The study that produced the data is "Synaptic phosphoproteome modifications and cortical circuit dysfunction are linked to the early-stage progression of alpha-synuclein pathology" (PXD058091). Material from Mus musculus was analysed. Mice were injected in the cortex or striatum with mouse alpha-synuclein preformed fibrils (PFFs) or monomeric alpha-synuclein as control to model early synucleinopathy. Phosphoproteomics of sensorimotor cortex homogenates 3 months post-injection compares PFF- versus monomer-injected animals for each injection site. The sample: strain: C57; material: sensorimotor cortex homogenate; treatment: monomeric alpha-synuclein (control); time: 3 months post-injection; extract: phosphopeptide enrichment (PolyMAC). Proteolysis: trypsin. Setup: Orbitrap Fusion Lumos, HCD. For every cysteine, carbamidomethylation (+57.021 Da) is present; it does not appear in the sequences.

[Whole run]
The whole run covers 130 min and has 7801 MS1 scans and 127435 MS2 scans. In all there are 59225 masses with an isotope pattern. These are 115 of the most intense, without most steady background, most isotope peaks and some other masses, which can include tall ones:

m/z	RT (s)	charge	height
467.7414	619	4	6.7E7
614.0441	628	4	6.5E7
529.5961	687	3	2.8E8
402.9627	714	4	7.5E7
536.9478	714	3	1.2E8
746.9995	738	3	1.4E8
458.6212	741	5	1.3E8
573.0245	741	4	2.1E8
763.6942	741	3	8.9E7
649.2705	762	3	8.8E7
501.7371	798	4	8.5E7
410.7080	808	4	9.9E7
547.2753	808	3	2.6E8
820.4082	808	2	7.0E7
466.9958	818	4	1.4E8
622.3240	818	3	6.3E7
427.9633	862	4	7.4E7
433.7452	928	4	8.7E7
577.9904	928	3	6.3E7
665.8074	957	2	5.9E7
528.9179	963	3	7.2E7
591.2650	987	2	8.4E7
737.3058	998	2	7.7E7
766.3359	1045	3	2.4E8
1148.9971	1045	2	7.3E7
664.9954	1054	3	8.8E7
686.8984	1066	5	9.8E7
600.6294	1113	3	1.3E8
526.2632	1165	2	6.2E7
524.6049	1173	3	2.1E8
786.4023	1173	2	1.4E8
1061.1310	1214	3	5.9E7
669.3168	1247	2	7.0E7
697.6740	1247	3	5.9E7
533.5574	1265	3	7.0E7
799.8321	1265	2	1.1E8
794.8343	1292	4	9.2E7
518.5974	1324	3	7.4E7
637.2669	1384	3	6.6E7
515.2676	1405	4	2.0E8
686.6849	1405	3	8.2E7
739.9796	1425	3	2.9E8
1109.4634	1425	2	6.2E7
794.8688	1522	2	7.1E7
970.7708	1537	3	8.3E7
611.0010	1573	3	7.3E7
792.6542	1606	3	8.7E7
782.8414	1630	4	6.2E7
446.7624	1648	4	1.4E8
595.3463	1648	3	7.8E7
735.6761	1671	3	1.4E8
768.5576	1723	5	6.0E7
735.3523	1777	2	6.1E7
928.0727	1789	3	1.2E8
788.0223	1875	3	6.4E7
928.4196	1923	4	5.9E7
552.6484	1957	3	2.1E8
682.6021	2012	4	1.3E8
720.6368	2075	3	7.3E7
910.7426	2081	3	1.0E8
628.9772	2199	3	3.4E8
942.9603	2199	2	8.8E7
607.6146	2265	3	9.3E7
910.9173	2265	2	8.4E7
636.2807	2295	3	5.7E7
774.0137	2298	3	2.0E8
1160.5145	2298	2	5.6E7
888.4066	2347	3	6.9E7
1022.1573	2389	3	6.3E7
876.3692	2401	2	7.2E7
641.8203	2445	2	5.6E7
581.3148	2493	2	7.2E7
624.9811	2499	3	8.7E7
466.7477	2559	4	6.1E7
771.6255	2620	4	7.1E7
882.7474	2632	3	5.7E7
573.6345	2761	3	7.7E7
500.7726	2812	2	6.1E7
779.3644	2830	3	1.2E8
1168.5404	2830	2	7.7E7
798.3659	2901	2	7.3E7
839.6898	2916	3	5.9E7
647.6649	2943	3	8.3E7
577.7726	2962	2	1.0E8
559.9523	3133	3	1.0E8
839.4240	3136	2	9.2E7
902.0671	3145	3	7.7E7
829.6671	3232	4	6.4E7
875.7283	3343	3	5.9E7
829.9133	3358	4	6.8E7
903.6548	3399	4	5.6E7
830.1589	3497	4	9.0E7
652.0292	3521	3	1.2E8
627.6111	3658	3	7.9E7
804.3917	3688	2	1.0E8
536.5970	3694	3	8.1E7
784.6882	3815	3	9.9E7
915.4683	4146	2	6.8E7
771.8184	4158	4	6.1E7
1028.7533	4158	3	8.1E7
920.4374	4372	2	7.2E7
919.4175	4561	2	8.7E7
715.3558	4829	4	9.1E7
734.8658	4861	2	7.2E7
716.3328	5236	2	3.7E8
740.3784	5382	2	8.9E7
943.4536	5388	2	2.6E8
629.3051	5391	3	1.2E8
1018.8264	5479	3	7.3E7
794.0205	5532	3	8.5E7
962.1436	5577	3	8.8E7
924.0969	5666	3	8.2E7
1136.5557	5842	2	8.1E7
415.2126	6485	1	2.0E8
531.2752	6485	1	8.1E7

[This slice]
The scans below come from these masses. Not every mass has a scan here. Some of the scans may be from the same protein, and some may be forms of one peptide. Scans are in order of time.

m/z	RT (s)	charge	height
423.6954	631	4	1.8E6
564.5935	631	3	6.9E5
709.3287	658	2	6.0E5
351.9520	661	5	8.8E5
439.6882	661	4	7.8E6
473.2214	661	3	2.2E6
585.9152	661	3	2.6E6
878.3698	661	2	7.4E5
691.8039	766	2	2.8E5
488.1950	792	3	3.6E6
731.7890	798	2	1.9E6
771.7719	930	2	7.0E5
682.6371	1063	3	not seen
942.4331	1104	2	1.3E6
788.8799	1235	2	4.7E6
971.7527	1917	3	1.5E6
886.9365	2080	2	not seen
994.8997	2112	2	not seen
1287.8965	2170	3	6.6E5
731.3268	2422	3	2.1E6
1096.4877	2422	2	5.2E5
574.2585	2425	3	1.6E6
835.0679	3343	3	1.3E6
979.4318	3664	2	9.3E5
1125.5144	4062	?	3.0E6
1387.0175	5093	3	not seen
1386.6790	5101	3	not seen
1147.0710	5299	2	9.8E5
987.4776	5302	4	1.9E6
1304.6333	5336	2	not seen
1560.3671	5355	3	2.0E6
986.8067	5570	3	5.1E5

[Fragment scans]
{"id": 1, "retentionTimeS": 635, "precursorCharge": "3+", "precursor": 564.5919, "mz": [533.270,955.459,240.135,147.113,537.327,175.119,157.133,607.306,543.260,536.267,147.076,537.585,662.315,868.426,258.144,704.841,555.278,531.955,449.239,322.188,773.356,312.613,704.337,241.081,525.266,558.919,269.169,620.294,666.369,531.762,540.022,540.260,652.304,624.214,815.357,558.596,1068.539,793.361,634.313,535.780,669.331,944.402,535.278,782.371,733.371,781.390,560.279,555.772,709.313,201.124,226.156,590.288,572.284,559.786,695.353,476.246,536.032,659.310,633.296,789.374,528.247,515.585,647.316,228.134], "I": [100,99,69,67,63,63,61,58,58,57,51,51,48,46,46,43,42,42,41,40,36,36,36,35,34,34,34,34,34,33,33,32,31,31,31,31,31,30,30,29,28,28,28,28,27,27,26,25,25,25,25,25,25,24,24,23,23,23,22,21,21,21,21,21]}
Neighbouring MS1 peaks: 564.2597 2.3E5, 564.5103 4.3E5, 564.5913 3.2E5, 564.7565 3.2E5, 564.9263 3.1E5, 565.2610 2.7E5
Peak assignments:
955.46	y8+
537.33	y4+
175.12	y1+
543.26	parent-CH4SO+++
868.43	y7+
704.84	y12++ iso1
312.61	b5++
704.34	y12++
558.92	parent-NH3+++
269.17	y4++
666.37	y5+
624.21	b5+
1068.54	y9+
781.39	y6+
Call: M[Oxidation]HDSHLSSDEPKHR [0.99]

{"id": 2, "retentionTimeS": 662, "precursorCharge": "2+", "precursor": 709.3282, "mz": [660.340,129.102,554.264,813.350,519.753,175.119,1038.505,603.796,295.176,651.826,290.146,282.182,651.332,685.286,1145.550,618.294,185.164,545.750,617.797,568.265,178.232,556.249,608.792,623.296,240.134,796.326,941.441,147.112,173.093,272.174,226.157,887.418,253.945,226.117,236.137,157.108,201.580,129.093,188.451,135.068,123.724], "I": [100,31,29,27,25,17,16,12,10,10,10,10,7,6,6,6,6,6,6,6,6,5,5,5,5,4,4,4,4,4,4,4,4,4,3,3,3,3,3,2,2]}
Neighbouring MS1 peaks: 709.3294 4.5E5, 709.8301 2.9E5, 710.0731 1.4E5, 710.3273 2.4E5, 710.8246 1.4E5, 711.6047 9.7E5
Peak assignments:
660.34	parent-H3PO4++
554.26	y9-H3PO4++
813.35	y6+
519.75	y8++
175.12	y1+
1038.51	y8+
603.80	y10-H3PO4++
290.15	y2+
282.18	b3-H3PO4+
685.29	y5+
1145.55	b10-H3PO4+
185.16	a2+
556.25	y4+
796.33	y6-NH3+
941.44	y7+
226.16	internal PK
157.11	y1-H2O+
Call: IVS[Phospho]PKQEHEDR [0.99]

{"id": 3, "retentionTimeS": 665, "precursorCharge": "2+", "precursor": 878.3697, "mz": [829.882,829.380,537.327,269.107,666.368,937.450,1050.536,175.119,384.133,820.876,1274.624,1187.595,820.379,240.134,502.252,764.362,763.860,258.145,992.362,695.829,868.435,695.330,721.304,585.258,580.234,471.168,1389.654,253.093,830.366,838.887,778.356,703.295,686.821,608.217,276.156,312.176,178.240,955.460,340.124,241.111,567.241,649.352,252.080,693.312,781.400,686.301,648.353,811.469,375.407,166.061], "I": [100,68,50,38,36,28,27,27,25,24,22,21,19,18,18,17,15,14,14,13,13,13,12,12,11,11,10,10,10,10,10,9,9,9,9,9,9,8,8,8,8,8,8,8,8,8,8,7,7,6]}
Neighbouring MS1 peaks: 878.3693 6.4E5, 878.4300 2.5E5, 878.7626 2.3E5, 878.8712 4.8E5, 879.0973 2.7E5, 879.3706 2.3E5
Compared with scan 1, the neutral mass is about 63.97 Da heavier. The peaks in common include scan 1's y1+, y4+, y5+, y6+ and y7+.
Peak assignments:
829.88	parent-H3PO4++ iso1
829.38	parent-H3PO4++
537.33	y4+
269.11	b2+
666.37	y5+
937.45	y8-H3PO4+
1050.54	y9-H3PO4+
175.12	y1+
384.13	b3+
1274.62	y11-H3PO4+
1187.60	y10-H3PO4+
764.36	y6-NH3+
763.86	y13-H3PO4++
695.83	y12-H3PO4++ iso1
868.44	y7+
695.33	y12-H3PO4++
721.30	b6+
580.23	a5+
471.17	b4+
1389.65	y12-H3PO4+
253.09	internal HD
703.30	b6-H2O+
608.22	b5+
312.18	y2+
340.12	internal HDS
241.11	a2+
649.35	y5-NH3+
693.31	a6+
781.40	y6+
648.35	y5-H2O+
Call: MHDSHLS[Phospho]SDEPKHR [0.85]; alternatively MHDSHLSS[Phospho]DEPKHR [0.10]
The doubt is over which residue is modified.

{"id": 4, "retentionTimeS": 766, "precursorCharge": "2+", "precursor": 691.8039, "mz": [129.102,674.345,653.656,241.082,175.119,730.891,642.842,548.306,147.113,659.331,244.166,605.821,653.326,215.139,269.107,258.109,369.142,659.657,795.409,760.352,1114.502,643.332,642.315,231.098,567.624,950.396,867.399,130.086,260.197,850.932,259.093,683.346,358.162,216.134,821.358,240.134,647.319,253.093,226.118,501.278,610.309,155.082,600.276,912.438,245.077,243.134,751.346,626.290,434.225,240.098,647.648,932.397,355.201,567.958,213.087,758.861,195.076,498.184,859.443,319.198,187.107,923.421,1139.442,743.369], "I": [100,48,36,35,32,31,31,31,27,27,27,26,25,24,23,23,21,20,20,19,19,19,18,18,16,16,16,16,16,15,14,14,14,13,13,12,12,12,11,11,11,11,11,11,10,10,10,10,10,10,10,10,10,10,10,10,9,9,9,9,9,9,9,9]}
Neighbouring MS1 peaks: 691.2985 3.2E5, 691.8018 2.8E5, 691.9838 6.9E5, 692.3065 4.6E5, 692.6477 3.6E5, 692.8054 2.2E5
Peak assignments:
129.10	y1-H2O+
147.11	y1+
244.17	y2+
269.11	b2+
1114.50	y10+
130.09	y1-NH3+
912.44	y8+
626.29	y11++
355.20	y3-H2O+
1139.44	b10+
Call: MHDSHLSSDEPK [0.90]

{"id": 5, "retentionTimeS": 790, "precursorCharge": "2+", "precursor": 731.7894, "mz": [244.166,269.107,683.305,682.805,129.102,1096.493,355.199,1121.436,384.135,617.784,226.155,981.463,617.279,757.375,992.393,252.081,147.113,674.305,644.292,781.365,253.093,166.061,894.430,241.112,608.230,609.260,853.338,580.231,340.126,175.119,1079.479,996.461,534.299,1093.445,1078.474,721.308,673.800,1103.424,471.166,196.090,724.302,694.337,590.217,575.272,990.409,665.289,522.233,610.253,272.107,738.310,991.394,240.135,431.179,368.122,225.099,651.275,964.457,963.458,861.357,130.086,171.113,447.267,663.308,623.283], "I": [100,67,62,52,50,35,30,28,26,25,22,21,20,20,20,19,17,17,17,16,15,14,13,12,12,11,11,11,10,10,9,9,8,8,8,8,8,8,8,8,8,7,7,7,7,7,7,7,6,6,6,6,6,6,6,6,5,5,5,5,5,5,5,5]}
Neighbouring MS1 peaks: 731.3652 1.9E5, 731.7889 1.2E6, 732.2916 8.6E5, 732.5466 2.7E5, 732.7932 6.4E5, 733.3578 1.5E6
Against scan 4, this peptide measures about 79.97 Da heavier. The peaks in common include that scan's b2+, y1+ and y2+. Shifted by that mass: that scan's y8+ to 992.39.
Peak assignments:
244.17	y2+
269.11	b2+
683.31	parent-H3PO4++ iso1
682.81	parent-H3PO4++
129.10	y1-H2O+
1096.49	y10-H3PO4+
355.20	y3-H2O+
1121.44	b10-H3PO4+
384.14	b3+
617.78	y11-H3PO4++ iso1
226.16	y2-H2O+
981.46	y9-H3PO4+
617.28	y11-H3PO4++
757.38	y7-H3PO4+
992.39	y8+
147.11	y1+
644.29	y6-H3PO4+
253.09	internal HD
894.43	y8-H3PO4+
241.11	a2+
608.23	b5+
580.23	a5+
340.13	internal HDS
721.31	b6+
471.17	b4+
590.22	b5-H2O+
575.27	y5+
368.12	internal LS[Phospho]S
225.10	internal SH
130.09	y1-NH3+
Call: MHDSHLS[Phospho]SDEPK [0.85]; alternatively MHDSHLSS[Phospho]DEPK [0.15]
The doubt is over which residue is modified.

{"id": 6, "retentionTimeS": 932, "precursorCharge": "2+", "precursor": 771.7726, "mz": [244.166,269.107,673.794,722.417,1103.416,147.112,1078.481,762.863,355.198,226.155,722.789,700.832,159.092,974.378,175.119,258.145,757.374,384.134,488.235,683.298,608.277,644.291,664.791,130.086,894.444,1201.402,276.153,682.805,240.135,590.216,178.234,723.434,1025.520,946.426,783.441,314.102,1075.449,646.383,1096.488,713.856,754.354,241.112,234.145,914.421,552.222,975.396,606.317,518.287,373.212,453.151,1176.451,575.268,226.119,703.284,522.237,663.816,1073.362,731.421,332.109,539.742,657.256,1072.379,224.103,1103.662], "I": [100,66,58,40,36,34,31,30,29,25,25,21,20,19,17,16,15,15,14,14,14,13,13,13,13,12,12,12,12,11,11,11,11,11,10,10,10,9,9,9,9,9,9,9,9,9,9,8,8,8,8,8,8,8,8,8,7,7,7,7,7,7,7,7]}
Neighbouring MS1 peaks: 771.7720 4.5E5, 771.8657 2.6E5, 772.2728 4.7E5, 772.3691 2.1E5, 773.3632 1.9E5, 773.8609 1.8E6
Compared with scan 5, the neutral mass is about 79.97 Da heavier. Recurring here: scan 5's b2+, b3+, y1+, y2+ and y5+.
Peak assignments:
244.17	y2+
269.11	b2+
147.11	y1+
355.20	y3-H2O+
226.16	y2-H2O+
722.79	parent-H3PO4++
757.37	y7-H3PO4+
384.13	b3+
488.24	y4+
644.29	y6-H3PO4+
130.09	y1-NH3+
1201.40	b10-H3PO4+
590.22	b5-H3PO4+
241.11	a2+
373.21	y3+
453.15	b4-H3PO4+
1176.45	y10-H3PO4+
575.27	y5+
332.11	internal SDE
657.26	y11-H3PO4++
Call: MHDS[Phospho]HLS[Phospho]SDEPK [0.90]; alternatively MHDS[Phospho]HLSS[Phospho]DEPK [0.05]
The doubt is over which residue is modified.

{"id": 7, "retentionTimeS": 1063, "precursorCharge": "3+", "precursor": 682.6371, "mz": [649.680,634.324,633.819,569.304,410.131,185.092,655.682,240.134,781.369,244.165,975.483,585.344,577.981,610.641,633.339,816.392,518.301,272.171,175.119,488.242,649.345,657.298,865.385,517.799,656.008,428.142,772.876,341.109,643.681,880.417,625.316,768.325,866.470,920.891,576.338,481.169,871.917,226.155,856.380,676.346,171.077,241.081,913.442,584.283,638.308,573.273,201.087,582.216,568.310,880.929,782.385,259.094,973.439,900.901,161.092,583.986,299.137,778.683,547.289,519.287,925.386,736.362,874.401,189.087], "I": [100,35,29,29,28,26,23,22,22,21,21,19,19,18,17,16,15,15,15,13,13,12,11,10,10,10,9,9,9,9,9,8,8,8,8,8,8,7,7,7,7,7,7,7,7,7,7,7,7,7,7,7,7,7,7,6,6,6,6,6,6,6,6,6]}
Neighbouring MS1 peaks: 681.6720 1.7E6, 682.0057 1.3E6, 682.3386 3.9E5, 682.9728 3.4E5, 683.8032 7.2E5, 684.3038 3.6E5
Peak assignments:
569.30	y5+
781.37	y7+
975.48	y9+
816.39	y16-H3PO4++
272.17	y2+
175.12	y1+
488.24	y9++
865.39	y16++
772.88	y15-H3PO4++
880.42	y17-H3PO4++
920.89	y17-NH3++
856.38	y16-H2O++
171.08	b2-H2O+
584.28	b12-H3PO4++
973.44	b10-H3PO4+
161.09	a2+
299.14	b3-H2O+
189.09	b2+
Call: STQSGSERAS[Phospho]PPPDAPEPR [0.75]; alternatively STQSGS[Phospho]ERASPPPDAPEPR [0.15]
The doubt is over which residue is modified.

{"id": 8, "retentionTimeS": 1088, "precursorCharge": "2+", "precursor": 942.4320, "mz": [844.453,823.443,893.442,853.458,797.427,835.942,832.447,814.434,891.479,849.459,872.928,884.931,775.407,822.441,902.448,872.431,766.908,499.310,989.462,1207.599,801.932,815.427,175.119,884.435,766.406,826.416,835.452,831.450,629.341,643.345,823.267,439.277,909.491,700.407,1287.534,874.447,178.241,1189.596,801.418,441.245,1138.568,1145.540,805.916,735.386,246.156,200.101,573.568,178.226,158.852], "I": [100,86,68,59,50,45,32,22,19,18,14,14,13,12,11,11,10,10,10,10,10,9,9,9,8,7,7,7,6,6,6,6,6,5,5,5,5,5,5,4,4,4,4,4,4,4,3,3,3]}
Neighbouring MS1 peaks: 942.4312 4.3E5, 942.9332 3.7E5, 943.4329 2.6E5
Peak assignments:
893.44	parent-H3PO4++
797.43	b8-H3PO4+
891.48	y8-H3PO4+
499.31	y4+
989.46	y8+
175.12	y1+
629.34	b6+
246.16	y2+
200.10	b2+
Call: AQTTARVS[Phospho]PPES[Phospho]PRAR [0.90]

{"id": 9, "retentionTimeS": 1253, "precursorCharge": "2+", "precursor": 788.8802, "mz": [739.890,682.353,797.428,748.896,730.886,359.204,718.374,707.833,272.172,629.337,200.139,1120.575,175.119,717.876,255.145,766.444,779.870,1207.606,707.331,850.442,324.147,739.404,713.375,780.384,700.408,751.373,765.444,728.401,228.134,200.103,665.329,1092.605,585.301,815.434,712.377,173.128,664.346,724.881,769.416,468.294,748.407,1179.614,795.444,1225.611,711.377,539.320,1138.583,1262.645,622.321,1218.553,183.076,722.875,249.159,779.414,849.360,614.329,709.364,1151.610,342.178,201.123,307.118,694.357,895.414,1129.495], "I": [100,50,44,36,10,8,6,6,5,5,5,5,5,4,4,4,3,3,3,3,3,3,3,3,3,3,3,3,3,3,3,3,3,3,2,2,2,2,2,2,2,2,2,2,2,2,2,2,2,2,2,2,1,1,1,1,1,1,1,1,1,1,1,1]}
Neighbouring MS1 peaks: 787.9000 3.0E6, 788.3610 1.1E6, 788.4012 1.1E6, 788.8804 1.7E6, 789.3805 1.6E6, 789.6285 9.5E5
Relative to scan 8, this peptide measures about 307.10 Da lighter. The peaks in common include that scan's b2+, b6+ and y1+. Moved by the same mass: that scan's y8+ to 682.35 (y6+ here).
Peak assignments:
739.89	parent-H3PO4++
682.35	y6+
797.43	b8-H3PO4+
359.20	y3+
272.17	y2+
629.34	b6+
1120.58	b11-H3PO4+
175.12	y1+
255.15	y2-NH3+
779.87	parent-H2O++
1207.61	b12-H3PO4+
850.44	y8-H3PO4+
700.41	a7+
751.37	y7-H3PO4+
728.40	b7+
200.10	b2+
665.33	y6-NH3+
585.30	y5+
664.35	y6-H2O+
711.38	b7-NH3+
1218.55	b11+
183.08	b2-NH3+
342.18	y3-NH3+
Call: AQTTARVS[Phospho]PPESPR [0.99]

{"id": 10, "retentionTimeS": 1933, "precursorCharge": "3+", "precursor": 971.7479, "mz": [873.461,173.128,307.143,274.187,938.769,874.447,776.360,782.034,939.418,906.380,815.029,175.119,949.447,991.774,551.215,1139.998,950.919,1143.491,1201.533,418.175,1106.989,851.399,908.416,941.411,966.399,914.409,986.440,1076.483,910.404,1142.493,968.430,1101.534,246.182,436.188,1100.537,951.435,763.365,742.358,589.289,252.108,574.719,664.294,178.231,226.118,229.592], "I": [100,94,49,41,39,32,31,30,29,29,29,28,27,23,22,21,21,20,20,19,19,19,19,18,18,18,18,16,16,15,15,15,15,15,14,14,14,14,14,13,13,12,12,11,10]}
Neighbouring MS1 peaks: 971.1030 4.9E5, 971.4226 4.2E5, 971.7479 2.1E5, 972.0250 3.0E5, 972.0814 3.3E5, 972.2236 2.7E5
Peak assignments:
307.14	y2+
939.42	b8+
551.22	y4+
1143.49	y9+
418.18	y3-H2O+
436.19	y3+
763.37	y6+
252.11	b2+
664.29	y5+
Call: NHRESNSNQCVYAAHNS[Phospho]VVIDECK picked at isotope +2 [0.45]; alternatively NHRESNSNQCVYAAHN[Deamidated]S[Phospho]VVIDECK picked at isotope +1 [0.10]; alternatively NHRESNSN[Deamidated]QCVYAAHNS[Phospho]VVIDECK picked at isotope +1 [0.05]; alternatively NHRESN[Deamidated]SNQCVYAAHNS[Phospho]VVIDECK picked at isotope +1 [0.05]; alternatively none of these [0.35]
The extra dalton could be deamidation or an isotope peak.

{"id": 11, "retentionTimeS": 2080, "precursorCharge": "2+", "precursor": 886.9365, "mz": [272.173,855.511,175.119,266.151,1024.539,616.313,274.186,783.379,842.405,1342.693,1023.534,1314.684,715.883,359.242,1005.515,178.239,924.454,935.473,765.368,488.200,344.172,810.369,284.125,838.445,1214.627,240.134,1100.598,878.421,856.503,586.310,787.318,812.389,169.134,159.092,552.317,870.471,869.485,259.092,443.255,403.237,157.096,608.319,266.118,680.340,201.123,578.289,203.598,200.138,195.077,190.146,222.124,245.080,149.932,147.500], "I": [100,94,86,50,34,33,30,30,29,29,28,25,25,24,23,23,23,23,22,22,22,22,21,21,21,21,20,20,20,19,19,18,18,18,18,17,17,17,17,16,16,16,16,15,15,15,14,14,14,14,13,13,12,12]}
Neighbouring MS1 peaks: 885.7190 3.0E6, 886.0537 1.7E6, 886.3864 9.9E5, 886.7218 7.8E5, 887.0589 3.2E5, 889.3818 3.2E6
Peak assignments:
855.51	y7+
175.12	y1+
274.19	y2+
1342.69	y12+
488.20	b5+
284.13	b3-H2O+
1214.63	y10+
1100.60	y9+
878.42	parent-NH3++
787.32	b8+
403.24	y3+
Call: [Acetyl]-ASTEGANNMPKQVEVR [0.99]

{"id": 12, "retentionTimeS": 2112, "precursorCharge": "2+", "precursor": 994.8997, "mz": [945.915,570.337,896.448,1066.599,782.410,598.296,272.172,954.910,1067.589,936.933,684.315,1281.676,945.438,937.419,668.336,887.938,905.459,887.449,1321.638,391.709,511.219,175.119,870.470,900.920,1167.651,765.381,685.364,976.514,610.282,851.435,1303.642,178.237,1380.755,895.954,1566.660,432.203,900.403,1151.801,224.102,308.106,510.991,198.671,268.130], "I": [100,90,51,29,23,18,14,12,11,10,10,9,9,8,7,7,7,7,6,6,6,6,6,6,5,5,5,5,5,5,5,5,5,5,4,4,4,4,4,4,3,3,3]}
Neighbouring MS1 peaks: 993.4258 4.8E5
Peak assignments:
945.92	parent-H3PO4++
782.41	y6+
598.30	y10-H3PO4++
272.17	y2+
684.32	y12-H3PO4++
668.34	y5-NH3+
175.12	y1+
765.38	y6-NH3+
851.44	y7-H3PO4+
432.20	y3+
308.11	b2+
Call: FCSEGDCAIS[Phospho]PPRCPR [0.99]

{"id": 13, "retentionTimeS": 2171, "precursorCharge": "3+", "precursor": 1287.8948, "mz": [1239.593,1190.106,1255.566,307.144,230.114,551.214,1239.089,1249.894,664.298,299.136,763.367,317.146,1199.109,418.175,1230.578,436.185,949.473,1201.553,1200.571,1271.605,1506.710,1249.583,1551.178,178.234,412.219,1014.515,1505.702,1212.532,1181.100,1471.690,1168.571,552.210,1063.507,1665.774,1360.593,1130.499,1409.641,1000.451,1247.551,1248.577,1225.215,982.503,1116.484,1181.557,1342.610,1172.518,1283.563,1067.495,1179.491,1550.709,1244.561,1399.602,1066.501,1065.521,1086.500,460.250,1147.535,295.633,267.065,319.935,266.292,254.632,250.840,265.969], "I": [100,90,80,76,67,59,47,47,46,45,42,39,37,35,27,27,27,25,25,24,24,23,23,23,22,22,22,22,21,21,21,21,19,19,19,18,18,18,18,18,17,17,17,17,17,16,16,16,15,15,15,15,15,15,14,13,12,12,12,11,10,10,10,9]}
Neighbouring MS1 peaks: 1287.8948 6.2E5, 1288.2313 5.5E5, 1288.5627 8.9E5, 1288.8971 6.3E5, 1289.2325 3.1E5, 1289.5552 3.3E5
Peak assignments:
307.14	y2+
230.11	b2+
551.21	y4+
664.30	y5+
299.14	b3-H2O+
763.37	y6+
317.15	b3+
418.18	y3-H2O+
436.19	y3+
949.47	y8+
1200.57	y10+
1271.61	y11+
1506.71	y13+ iso1
412.22	b4-H2O+
1505.70	y13+
1063.51	y9+
1000.45	b17-H3PO4++
1179.49	y20-NH3++
1550.71	b27-H3PO4++
Call: TQSIYDDKNHRESNS[Phospho]NQCVYAAHNSVVIDECK [0.45]; alternatively TQSIYDDKNHRES[Phospho]NSNQCVYAAHNSVVIDECK [0.40]; alternatively none of these [0.15]
The doubt is over which residue is modified.

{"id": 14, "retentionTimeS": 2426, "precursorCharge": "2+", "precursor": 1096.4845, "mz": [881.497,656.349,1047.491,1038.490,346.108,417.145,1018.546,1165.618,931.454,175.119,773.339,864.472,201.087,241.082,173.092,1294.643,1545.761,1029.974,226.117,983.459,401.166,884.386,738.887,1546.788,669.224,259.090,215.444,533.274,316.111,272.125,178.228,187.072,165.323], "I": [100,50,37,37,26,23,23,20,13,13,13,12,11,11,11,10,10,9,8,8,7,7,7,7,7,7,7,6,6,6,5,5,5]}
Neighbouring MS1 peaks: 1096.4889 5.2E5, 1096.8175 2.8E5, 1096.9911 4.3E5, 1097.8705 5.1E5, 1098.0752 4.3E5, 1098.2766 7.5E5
Peak assignments:
881.50	y7+
656.35	y5+
1047.49	parent-H3PO4++
346.11	b3+
417.15	b4+
1018.55	y8+
1165.62	y9+
175.12	y1+
864.47	y7-NH3+
226.12	internal PQ
738.89	y12-H3PO4++
187.07	a2+
Call: [Acetyl]-GDMANSS[Phospho]IEFHPKPQQQR [0.90]; alternatively [Acetyl]-GDMANS[Phospho]SIEFHPKPQQQR [0.10]
The doubt is over which residue is modified.

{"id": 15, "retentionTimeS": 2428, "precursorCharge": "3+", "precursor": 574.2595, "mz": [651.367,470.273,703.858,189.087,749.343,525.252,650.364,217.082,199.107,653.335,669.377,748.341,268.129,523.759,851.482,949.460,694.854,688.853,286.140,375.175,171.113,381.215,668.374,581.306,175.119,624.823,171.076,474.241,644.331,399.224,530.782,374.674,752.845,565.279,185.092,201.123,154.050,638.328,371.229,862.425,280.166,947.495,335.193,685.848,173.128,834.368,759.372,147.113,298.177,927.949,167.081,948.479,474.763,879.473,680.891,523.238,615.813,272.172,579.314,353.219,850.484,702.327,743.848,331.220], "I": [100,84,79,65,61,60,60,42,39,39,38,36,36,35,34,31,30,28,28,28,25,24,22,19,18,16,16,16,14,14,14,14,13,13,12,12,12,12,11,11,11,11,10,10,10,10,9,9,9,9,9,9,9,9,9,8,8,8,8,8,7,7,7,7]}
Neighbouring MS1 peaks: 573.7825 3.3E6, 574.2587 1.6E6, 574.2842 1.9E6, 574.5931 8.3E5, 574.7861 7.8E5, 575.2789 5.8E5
Peak assignments:
703.86	y13-H3PO4++
189.09	a2+
217.08	b2+
653.34	y12-H3PO4++
581.31	y10-H3PO4++
175.12	y1+
624.82	y11-H3PO4++
474.24	y8-H3PO4++
530.78	y9-H3PO4++
752.85	y13++
702.33	y12++
331.22	y2+
Call: SETGSTIS[Phospho]MSSLERR [0.50]; alternatively SETGSTISMS[Phospho]SLERR [0.25]; alternatively SETGSTISMSS[Phospho]LERR [0.25]
The doubt is over which residue is modified.

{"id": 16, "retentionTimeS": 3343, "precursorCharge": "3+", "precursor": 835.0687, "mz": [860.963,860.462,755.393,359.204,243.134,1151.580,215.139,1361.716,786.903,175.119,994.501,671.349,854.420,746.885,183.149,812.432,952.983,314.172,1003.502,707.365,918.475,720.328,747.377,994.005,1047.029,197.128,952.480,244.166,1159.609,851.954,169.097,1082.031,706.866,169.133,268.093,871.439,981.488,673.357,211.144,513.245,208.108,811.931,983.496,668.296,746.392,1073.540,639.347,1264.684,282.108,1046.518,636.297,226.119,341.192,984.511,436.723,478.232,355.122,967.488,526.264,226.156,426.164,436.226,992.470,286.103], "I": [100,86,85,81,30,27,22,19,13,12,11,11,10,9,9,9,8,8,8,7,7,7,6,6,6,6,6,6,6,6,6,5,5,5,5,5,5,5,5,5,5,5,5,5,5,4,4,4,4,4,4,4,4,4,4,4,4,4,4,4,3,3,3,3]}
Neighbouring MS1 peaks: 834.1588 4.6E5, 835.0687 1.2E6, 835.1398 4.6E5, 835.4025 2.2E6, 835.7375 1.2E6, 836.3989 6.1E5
Peak assignments:
860.96	y18++ iso1
860.46	y18++
755.39	y16++
359.20	y3+
243.13	b2+
215.14	a2+
175.12	y1+
671.35	y14++
854.42	y8-NH3+
746.89	y16-NH3++
183.15	internal PL-CO
812.43	y17++ iso1
952.98	y20-H3PO4++ iso1
314.17	b3+
707.37	y15++ iso1
1047.03	y22-H3PO4++ iso1
952.48	y20-H3PO4++
851.95	y18-NH3++
169.10	internal PA
706.87	y15++
871.44	y8+
211.14	internal PL
513.25	internal PGSRD
811.93	y17++
746.39	y16-H2O++
1046.52	y22-H3PO4++
226.12	internal PAG
341.19	y3-H2O+
436.72	y8++ iso1
967.49	y9-NH3+
436.23	y8++
992.47	y20-H2O++
Call: LEASTS[Phospho]DPLPAGGGSVLPGSRDPSR [0.70]; alternatively LEAS[Phospho]TSDPLPAGGGSVLPGSRDPSR [0.20]; alternatively LEAST[Phospho]SDPLPAGGGSVLPGSRDPSR [0.10]
The doubt is over which residue is modified.

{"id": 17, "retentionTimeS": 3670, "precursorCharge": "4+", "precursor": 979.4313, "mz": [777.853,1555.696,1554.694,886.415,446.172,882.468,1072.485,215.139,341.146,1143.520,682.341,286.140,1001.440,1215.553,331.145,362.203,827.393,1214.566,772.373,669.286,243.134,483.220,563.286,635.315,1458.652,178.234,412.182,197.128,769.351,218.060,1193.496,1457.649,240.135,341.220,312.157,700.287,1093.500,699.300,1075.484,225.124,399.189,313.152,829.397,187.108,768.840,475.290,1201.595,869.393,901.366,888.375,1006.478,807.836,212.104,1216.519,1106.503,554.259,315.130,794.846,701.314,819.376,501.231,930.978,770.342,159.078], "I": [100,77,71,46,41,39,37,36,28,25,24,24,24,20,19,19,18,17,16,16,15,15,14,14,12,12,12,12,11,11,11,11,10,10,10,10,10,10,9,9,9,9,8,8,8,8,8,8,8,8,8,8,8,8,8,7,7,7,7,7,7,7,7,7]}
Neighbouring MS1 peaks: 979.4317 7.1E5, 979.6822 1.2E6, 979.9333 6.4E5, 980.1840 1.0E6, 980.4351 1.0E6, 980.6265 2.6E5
Peak assignments:
777.85	y16++
1555.70	y16+ iso1
1554.69	y16+
886.42	y8+
446.17	internal CGLD
1072.49	y10+
215.14	a2+
341.15	internal PGGE
1143.52	y11+
286.14	internal DVA
1001.44	y9+
331.15	internal LCG
362.20	y3+
827.39	y17++
1214.57	y12+
772.37	y6+
243.13	b2+
483.22	internal PGGEAA
635.32	y5+
1458.65	y15+ iso1
412.18	internal PGGEA
197.13	internal VP
769.35	y16-NH3++
218.06	internal CG
1457.65	y15+
312.16	b3-H2O+
700.29	b7-NH3+
1093.50	b11-H3PO4+
699.30	b7-H2O+
225.12	b2-H2O+
399.19	b4-H2O+
829.40	y7+
768.84	y16-H2O++
475.29	y4+
869.39	b9-H2O+
1006.48	b10-H2O+
807.84	b15-H2O++
212.10	internal PGG
1106.50	y22++
315.13	internal GGEA
501.23	y9++
159.08	internal SA
Call: ELSSGQDVAHS[Phospho]PQESALCGLDVPGGEAAADGGHCLSQK [0.55]; alternatively ELSSGQDVAHSPQES[Phospho]ALCGLDVPGGEAAADGGHCLSQK [0.15]; alternatively ELS[Phospho]SGQDVAHSPQESALCGLDVPGGEAAADGGHCLSQK [0.10]; alternatively ELSS[Phospho]GQDVAHSPQESALCGLDVPGGEAAADGGHCLSQK [0.05]
The doubt is over which residue is modified.

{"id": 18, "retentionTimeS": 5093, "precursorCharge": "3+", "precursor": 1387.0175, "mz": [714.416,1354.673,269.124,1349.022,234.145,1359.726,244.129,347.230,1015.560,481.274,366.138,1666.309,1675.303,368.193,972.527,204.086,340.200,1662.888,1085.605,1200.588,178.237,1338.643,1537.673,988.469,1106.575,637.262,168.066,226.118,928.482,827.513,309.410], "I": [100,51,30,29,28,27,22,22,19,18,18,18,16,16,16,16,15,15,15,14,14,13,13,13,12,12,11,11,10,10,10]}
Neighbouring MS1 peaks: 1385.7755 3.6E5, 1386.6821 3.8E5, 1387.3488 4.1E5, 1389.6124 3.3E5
Peak assignments:
714.42	y7+
269.12	internal PGN
234.15	y2+
244.13	b3+
347.23	y3+
481.27	internal PGNVI
1666.31	y31-H3PO4++
368.19	internal PGNV
226.12	b3-H2O+
Call: AATITGTLSRISLNDDEEEKGTNPEGLS[Phospho]YSTLPGNVISK picked at isotope +1 [0.10]; alternatively AATITGTLSRISLNDDEEEKGTNPEGLSYS[Phospho]TLPGNVISK picked at isotope +1 [0.10]; alternatively AATITGTLSRIS[Phospho]LNDDEEEKGTNPEGLSYSTLPGNVISK picked at isotope +1 [0.05]; alternatively AATITGTLS[Phospho]RISLNDDEEEKGTNPEGLSYSTLPGNVISK picked at isotope +1 [0.05]; alternatively none of these [0.70]
The doubt is over which residue is modified.

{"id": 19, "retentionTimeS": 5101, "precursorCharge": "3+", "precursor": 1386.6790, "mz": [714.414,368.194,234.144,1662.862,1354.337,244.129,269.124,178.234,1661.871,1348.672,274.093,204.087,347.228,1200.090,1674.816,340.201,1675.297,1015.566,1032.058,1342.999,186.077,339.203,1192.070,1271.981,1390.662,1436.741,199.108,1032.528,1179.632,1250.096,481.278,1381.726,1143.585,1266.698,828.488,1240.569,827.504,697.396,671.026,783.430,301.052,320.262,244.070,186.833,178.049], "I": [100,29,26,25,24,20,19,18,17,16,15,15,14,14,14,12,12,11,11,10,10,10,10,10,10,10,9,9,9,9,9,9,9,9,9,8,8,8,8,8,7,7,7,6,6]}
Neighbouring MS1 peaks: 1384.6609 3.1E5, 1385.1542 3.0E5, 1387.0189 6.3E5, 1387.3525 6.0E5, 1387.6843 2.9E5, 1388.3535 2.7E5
Peak assignments:
714.41	y7+
368.19	internal PGNV
234.14	y2+
1662.86	y16+ iso1
244.13	b3+
269.12	internal PGN
1661.87	y16+
347.23	y3+
1200.09	b23-H3PO4++
339.20	b4-H2O+
481.28	internal PGNVI
1240.57	b23-NH3++
827.50	y8+
Call: AATITGTLSRIS[Phospho]LNDDEEEKGTNPEGLSYSTLPGNVISK [0.15]; alternatively AATITGTLS[Phospho]RISLNDDEEEKGTNPEGLSYSTLPGNVISK [0.15]; alternatively AATITGT[Phospho]LSRISLNDDEEEKGTNPEGLSYSTLPGNVISK [0.10]; alternatively AATIT[Phospho]GTLSRISLNDDEEEKGTNPEGLSYSTLPGNVISK [0.10]; alternatively none of these [0.50]
The doubt is over which residue is modified.

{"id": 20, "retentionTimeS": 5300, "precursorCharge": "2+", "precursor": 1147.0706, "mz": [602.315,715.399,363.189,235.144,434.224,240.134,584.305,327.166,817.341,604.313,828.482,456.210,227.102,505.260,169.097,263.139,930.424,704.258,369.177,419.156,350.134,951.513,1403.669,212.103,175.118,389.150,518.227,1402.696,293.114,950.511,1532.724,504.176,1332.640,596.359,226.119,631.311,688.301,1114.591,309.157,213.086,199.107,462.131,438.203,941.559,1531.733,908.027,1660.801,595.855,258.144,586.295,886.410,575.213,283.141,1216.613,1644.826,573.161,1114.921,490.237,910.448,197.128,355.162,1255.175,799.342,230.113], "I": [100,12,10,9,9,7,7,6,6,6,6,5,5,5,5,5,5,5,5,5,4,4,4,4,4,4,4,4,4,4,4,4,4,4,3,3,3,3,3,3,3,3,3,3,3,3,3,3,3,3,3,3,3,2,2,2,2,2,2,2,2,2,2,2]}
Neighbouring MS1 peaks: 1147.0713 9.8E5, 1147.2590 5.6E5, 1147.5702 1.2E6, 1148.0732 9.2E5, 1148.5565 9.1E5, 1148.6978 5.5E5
Peak assignments:
602.32	y6+
715.40	y7+
363.19	y3+
235.14	a2+
434.22	y4+
240.13	internal PAA
584.31	y6-H2O+
327.17	internal PAAS
828.48	y8+
456.21	internal PAASE
505.26	y5+
169.10	internal PA
263.14	b2+
350.13	internal YEG
212.10	internal AAS-H2O
389.15	internal CDI
518.23	b5-H2O+
1402.70	y13+
293.11	internal YE
1532.72	y14+ iso1
504.18	internal DCDI
631.31	b6-H2O+
462.13	internal ADCD
941.56	y9+
1531.73	y14+
258.14	y2-H2O+
1216.61	y11+
1644.83	y15+
230.11	internal AAS
Call: VYEGSILEADCDILIPAASEK [0.99]

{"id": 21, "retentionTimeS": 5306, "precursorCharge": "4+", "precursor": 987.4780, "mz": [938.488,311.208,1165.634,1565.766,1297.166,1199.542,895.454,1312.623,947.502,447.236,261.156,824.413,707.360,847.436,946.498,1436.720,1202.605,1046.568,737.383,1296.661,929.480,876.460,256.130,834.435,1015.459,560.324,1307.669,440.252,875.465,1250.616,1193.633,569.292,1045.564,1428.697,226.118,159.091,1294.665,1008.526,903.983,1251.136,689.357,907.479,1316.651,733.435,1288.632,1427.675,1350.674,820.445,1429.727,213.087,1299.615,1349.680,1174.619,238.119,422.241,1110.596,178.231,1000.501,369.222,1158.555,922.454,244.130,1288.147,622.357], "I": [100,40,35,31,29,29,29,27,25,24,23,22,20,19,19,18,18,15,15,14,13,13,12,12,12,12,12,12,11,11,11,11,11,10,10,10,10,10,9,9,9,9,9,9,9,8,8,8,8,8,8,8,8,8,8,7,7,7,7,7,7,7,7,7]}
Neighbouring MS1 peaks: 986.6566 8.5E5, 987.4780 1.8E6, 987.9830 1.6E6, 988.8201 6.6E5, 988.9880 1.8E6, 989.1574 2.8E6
Peak assignments:
938.49	y19-H3PO4++
895.45	y9+
824.41	y8+
707.36	b7+
737.38	y7+
1250.62	b12+
1428.70	b14-H2O+
1008.53	y10+
689.36	b7-H2O+
907.48	b9+
1288.63	b24++
1350.67	b13+ iso1
820.45	b8+
1429.73	b14-NH3+
1349.68	b13+
422.24	internal PPQV
1158.56	y22++
622.36	internal PPQVLS
Call: GIDPPQVLSPDMVPPSERGT[Phospho]PIPDSSSTLASGEFTGVK picked at isotope +1 [0.35]; alternatively GIDPPQVLSPDMVPPSERGTPIPDSS[Phospho]STLASGEFTGVK picked at isotope +1 [0.15]; alternatively GIDPPQVLSPDMVPPSERGTPIPDS[Phospho]SSTLASGEFTGVK picked at isotope +1 [0.10]; alternatively GIDPPQVLSPDMVPPS[Phospho]ERGTPIPDSSSTLASGEFTGVK picked at isotope +1 [0.10]; alternatively none of these [0.30]
The doubt is over which residue is modified.

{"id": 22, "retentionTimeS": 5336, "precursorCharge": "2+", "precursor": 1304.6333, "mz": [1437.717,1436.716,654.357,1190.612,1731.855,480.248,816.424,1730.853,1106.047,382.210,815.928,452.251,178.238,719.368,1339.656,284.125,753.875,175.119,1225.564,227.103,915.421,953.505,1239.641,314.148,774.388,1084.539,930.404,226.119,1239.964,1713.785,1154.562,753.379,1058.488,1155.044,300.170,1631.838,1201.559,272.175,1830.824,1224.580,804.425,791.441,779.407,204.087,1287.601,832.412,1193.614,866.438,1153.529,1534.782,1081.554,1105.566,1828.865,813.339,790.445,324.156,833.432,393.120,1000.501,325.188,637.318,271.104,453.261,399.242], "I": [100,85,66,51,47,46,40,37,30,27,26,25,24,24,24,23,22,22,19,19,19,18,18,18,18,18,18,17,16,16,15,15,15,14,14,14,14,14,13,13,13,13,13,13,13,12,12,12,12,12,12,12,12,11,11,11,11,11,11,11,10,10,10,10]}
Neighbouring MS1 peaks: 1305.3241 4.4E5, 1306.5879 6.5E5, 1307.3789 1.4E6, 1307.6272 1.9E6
Peak assignments:
1437.72	y14+ iso1
1436.72	y14+
1731.86	y17-H3PO4+ iso1
1730.85	y17-H3PO4+
1339.66	y13+
284.13	internal PEG
753.88	y15-H3PO4++ iso1
175.12	y1+
953.51	y9+
1084.54	y10+
1713.79	y16-H2O+
1154.56	y11-NH3+
753.38	y15-H3PO4++
300.17	b2+
272.18	a2+
791.44	y8+ iso1
779.41	b7+
790.45	y8+
325.19	internal VPQ
Call: WLPEGPVPQS[Phospho]PPASMYGSTGSLIR picked at isotope +1 [0.85]; alternatively none of these [0.15]

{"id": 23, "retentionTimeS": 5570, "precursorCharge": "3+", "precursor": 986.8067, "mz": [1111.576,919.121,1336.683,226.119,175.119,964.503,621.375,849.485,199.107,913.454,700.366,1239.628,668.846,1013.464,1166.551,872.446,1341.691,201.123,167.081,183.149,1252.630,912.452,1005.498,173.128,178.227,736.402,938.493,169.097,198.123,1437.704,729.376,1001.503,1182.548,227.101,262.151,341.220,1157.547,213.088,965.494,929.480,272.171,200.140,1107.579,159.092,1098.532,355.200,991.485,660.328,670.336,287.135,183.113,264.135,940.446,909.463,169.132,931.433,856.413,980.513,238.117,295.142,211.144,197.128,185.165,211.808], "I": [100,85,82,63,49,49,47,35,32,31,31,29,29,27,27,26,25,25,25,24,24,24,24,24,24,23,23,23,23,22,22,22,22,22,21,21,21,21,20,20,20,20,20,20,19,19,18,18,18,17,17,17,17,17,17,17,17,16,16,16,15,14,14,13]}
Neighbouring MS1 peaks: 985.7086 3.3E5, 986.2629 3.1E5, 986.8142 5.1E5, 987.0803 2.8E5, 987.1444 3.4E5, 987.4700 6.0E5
Peak assignments:
1111.58	y9+
1336.68	y11+
175.12	y1+
964.50	y8+
621.38	y5+
849.49	y7+
1239.63	y10+
668.85	y11++
201.12	b2+
1252.63	b13-H3PO4+
173.13	a2+
736.40	y6+
1437.70	b16-H3PO4+
729.38	b8-H3PO4+
262.15	y2+
660.33	y11-NH3++
183.11	b2-H2O+
Call: LSAS[Phospho]PPGHPTPIDGGASPQFDLDVFISR [0.75]; alternatively LSASPPGHPT[Phospho]PIDGGASPQFDLDVFISR [0.10]; alternatively none of these [0.15]
The doubt is over which residue is modified.

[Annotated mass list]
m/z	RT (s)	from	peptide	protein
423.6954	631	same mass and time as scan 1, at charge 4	M[Oxidation]HDSHLSSDEPKHR	Slc1a2
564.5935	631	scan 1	M[Oxidation]HDSHLSSDEPKHR	Slc1a2
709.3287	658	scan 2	IVS[Phospho]PKQEHEDR	Kctd8
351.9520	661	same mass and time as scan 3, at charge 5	MHDSHLS[Phospho]SDEPKHR (site uncertain)	Slc1a2
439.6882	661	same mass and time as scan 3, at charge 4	MHDSHLS[Phospho]SDEPKHR (site uncertain)	Slc1a2
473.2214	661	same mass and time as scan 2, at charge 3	IVS[Phospho]PKQEHEDR	Kctd8
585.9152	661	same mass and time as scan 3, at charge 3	MHDSHLS[Phospho]SDEPKHR (site uncertain)	Slc1a2
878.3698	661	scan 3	MHDSHLS[Phospho]SDEPKHR (site uncertain)	Slc1a2
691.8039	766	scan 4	MHDSHLSSDEPK	Slc1a2
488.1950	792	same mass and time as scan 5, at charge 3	MHDSHLS[Phospho]SDEPK (site uncertain)	Slc1a2
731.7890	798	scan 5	MHDSHLS[Phospho]SDEPK (site uncertain)	Slc1a2
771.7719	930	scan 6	MHDS[Phospho]HLS[Phospho]SDEPK (site uncertain)	Slc1a2
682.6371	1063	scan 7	STQSGSERAS[Phospho]PPPDAPEPR (site uncertain)	Mapk4
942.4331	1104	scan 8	AQTTARVS[Phospho]PPES[Phospho]PRAR	Rims1
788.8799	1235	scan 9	AQTTARVS[Phospho]PPESPR	Rims1
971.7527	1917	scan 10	NHRESNSNQCVYAAHNS[Phospho]VVIDECK picked at isotope +2 (only a guess)	Slc1a2, if the peptide is right
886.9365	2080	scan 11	[Acetyl]-ASTEGANNMPKQVEVR	Slc1a2
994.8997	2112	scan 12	FCSEGDCAIS[Phospho]PPRCPR	Psd
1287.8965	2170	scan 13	TQSIYDDKNHRESNS[Phospho]NQCVYAAHNSVVIDECK (site uncertain)	Slc1a2
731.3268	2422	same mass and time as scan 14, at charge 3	[Acetyl]-GDMANSS[Phospho]IEFHPKPQQQR (site uncertain)	Atp2b3
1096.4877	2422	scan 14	[Acetyl]-GDMANSS[Phospho]IEFHPKPQQQR (site uncertain)	Atp2b3
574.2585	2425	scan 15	SETGSTIS[Phospho]MSSLERR (site uncertain)	Adgrb3
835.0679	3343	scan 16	LEASTS[Phospho]DPLPAGGGSVLPGSRDPSR (site uncertain)	Psd
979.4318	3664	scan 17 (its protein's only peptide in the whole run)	ELSSGQDVAHS[Phospho]PQESALCGLDVPGGEAAADGGHCLSQK (site uncertain)	Mettl16 (rests on one peptide)
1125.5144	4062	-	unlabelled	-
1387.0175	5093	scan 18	AATITGTLSRISLNDDEEEKGTNPEGLS[Phospho]YSTLPGNVISK picked at isotope +1 (only a guess)	Adgrb3, if the peptide is right
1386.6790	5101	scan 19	AATITGTLSRIS[Phospho]LNDDEEEKGTNPEGLSYSTLPGNVISK (only a guess)	Adgrb3, if the peptide is right
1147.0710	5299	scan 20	VYEGSILEADCDILIPAASEK	Glud1
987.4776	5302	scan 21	GIDPPQVLSPDMVPPSERGT[Phospho]PIPDSSSTLASGEFTGVK picked at isotope +1 (only a guess)	Eps15l1, if the peptide is right
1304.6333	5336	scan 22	WLPEGPVPQS[Phospho]PPASMYGSTGSLIR picked at isotope +1	Psd
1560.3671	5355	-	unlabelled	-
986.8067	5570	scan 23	LSAS[Phospho]PPGHPTPIDGGASPQFDLDVFISR (site uncertain)	Mapk4

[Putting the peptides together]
- Scans 1, 3, 4, 5, 6, 11 and 13: 4 peptides of Excitatory amino acid transporter 2 (Slc1a2, P43006). These scans cover residues 2-31 and 518-549 of its 572 residues. Scan 10 may belong here too.
- Scans 7 and 23: 2 peptides of Mitogen-activated protein kinase 4 (Mapk4, Q6P5G0). These scans cover residues 495-541 of its 583 residues.
- Scans 8 and 9: 2 peptides of Regulating synaptic membrane exocytosis 1 (Rims1, F6VBV0). These scans cover residues 436-451 of its 1666 residues.
- Scans 12, 16 and 22: 3 peptides of PH and SEC7 domain-containing protein 1 (Psd, Q5DTT2). These scans cover residues 8-23, 25-48 and 151-175 of its 1024 residues.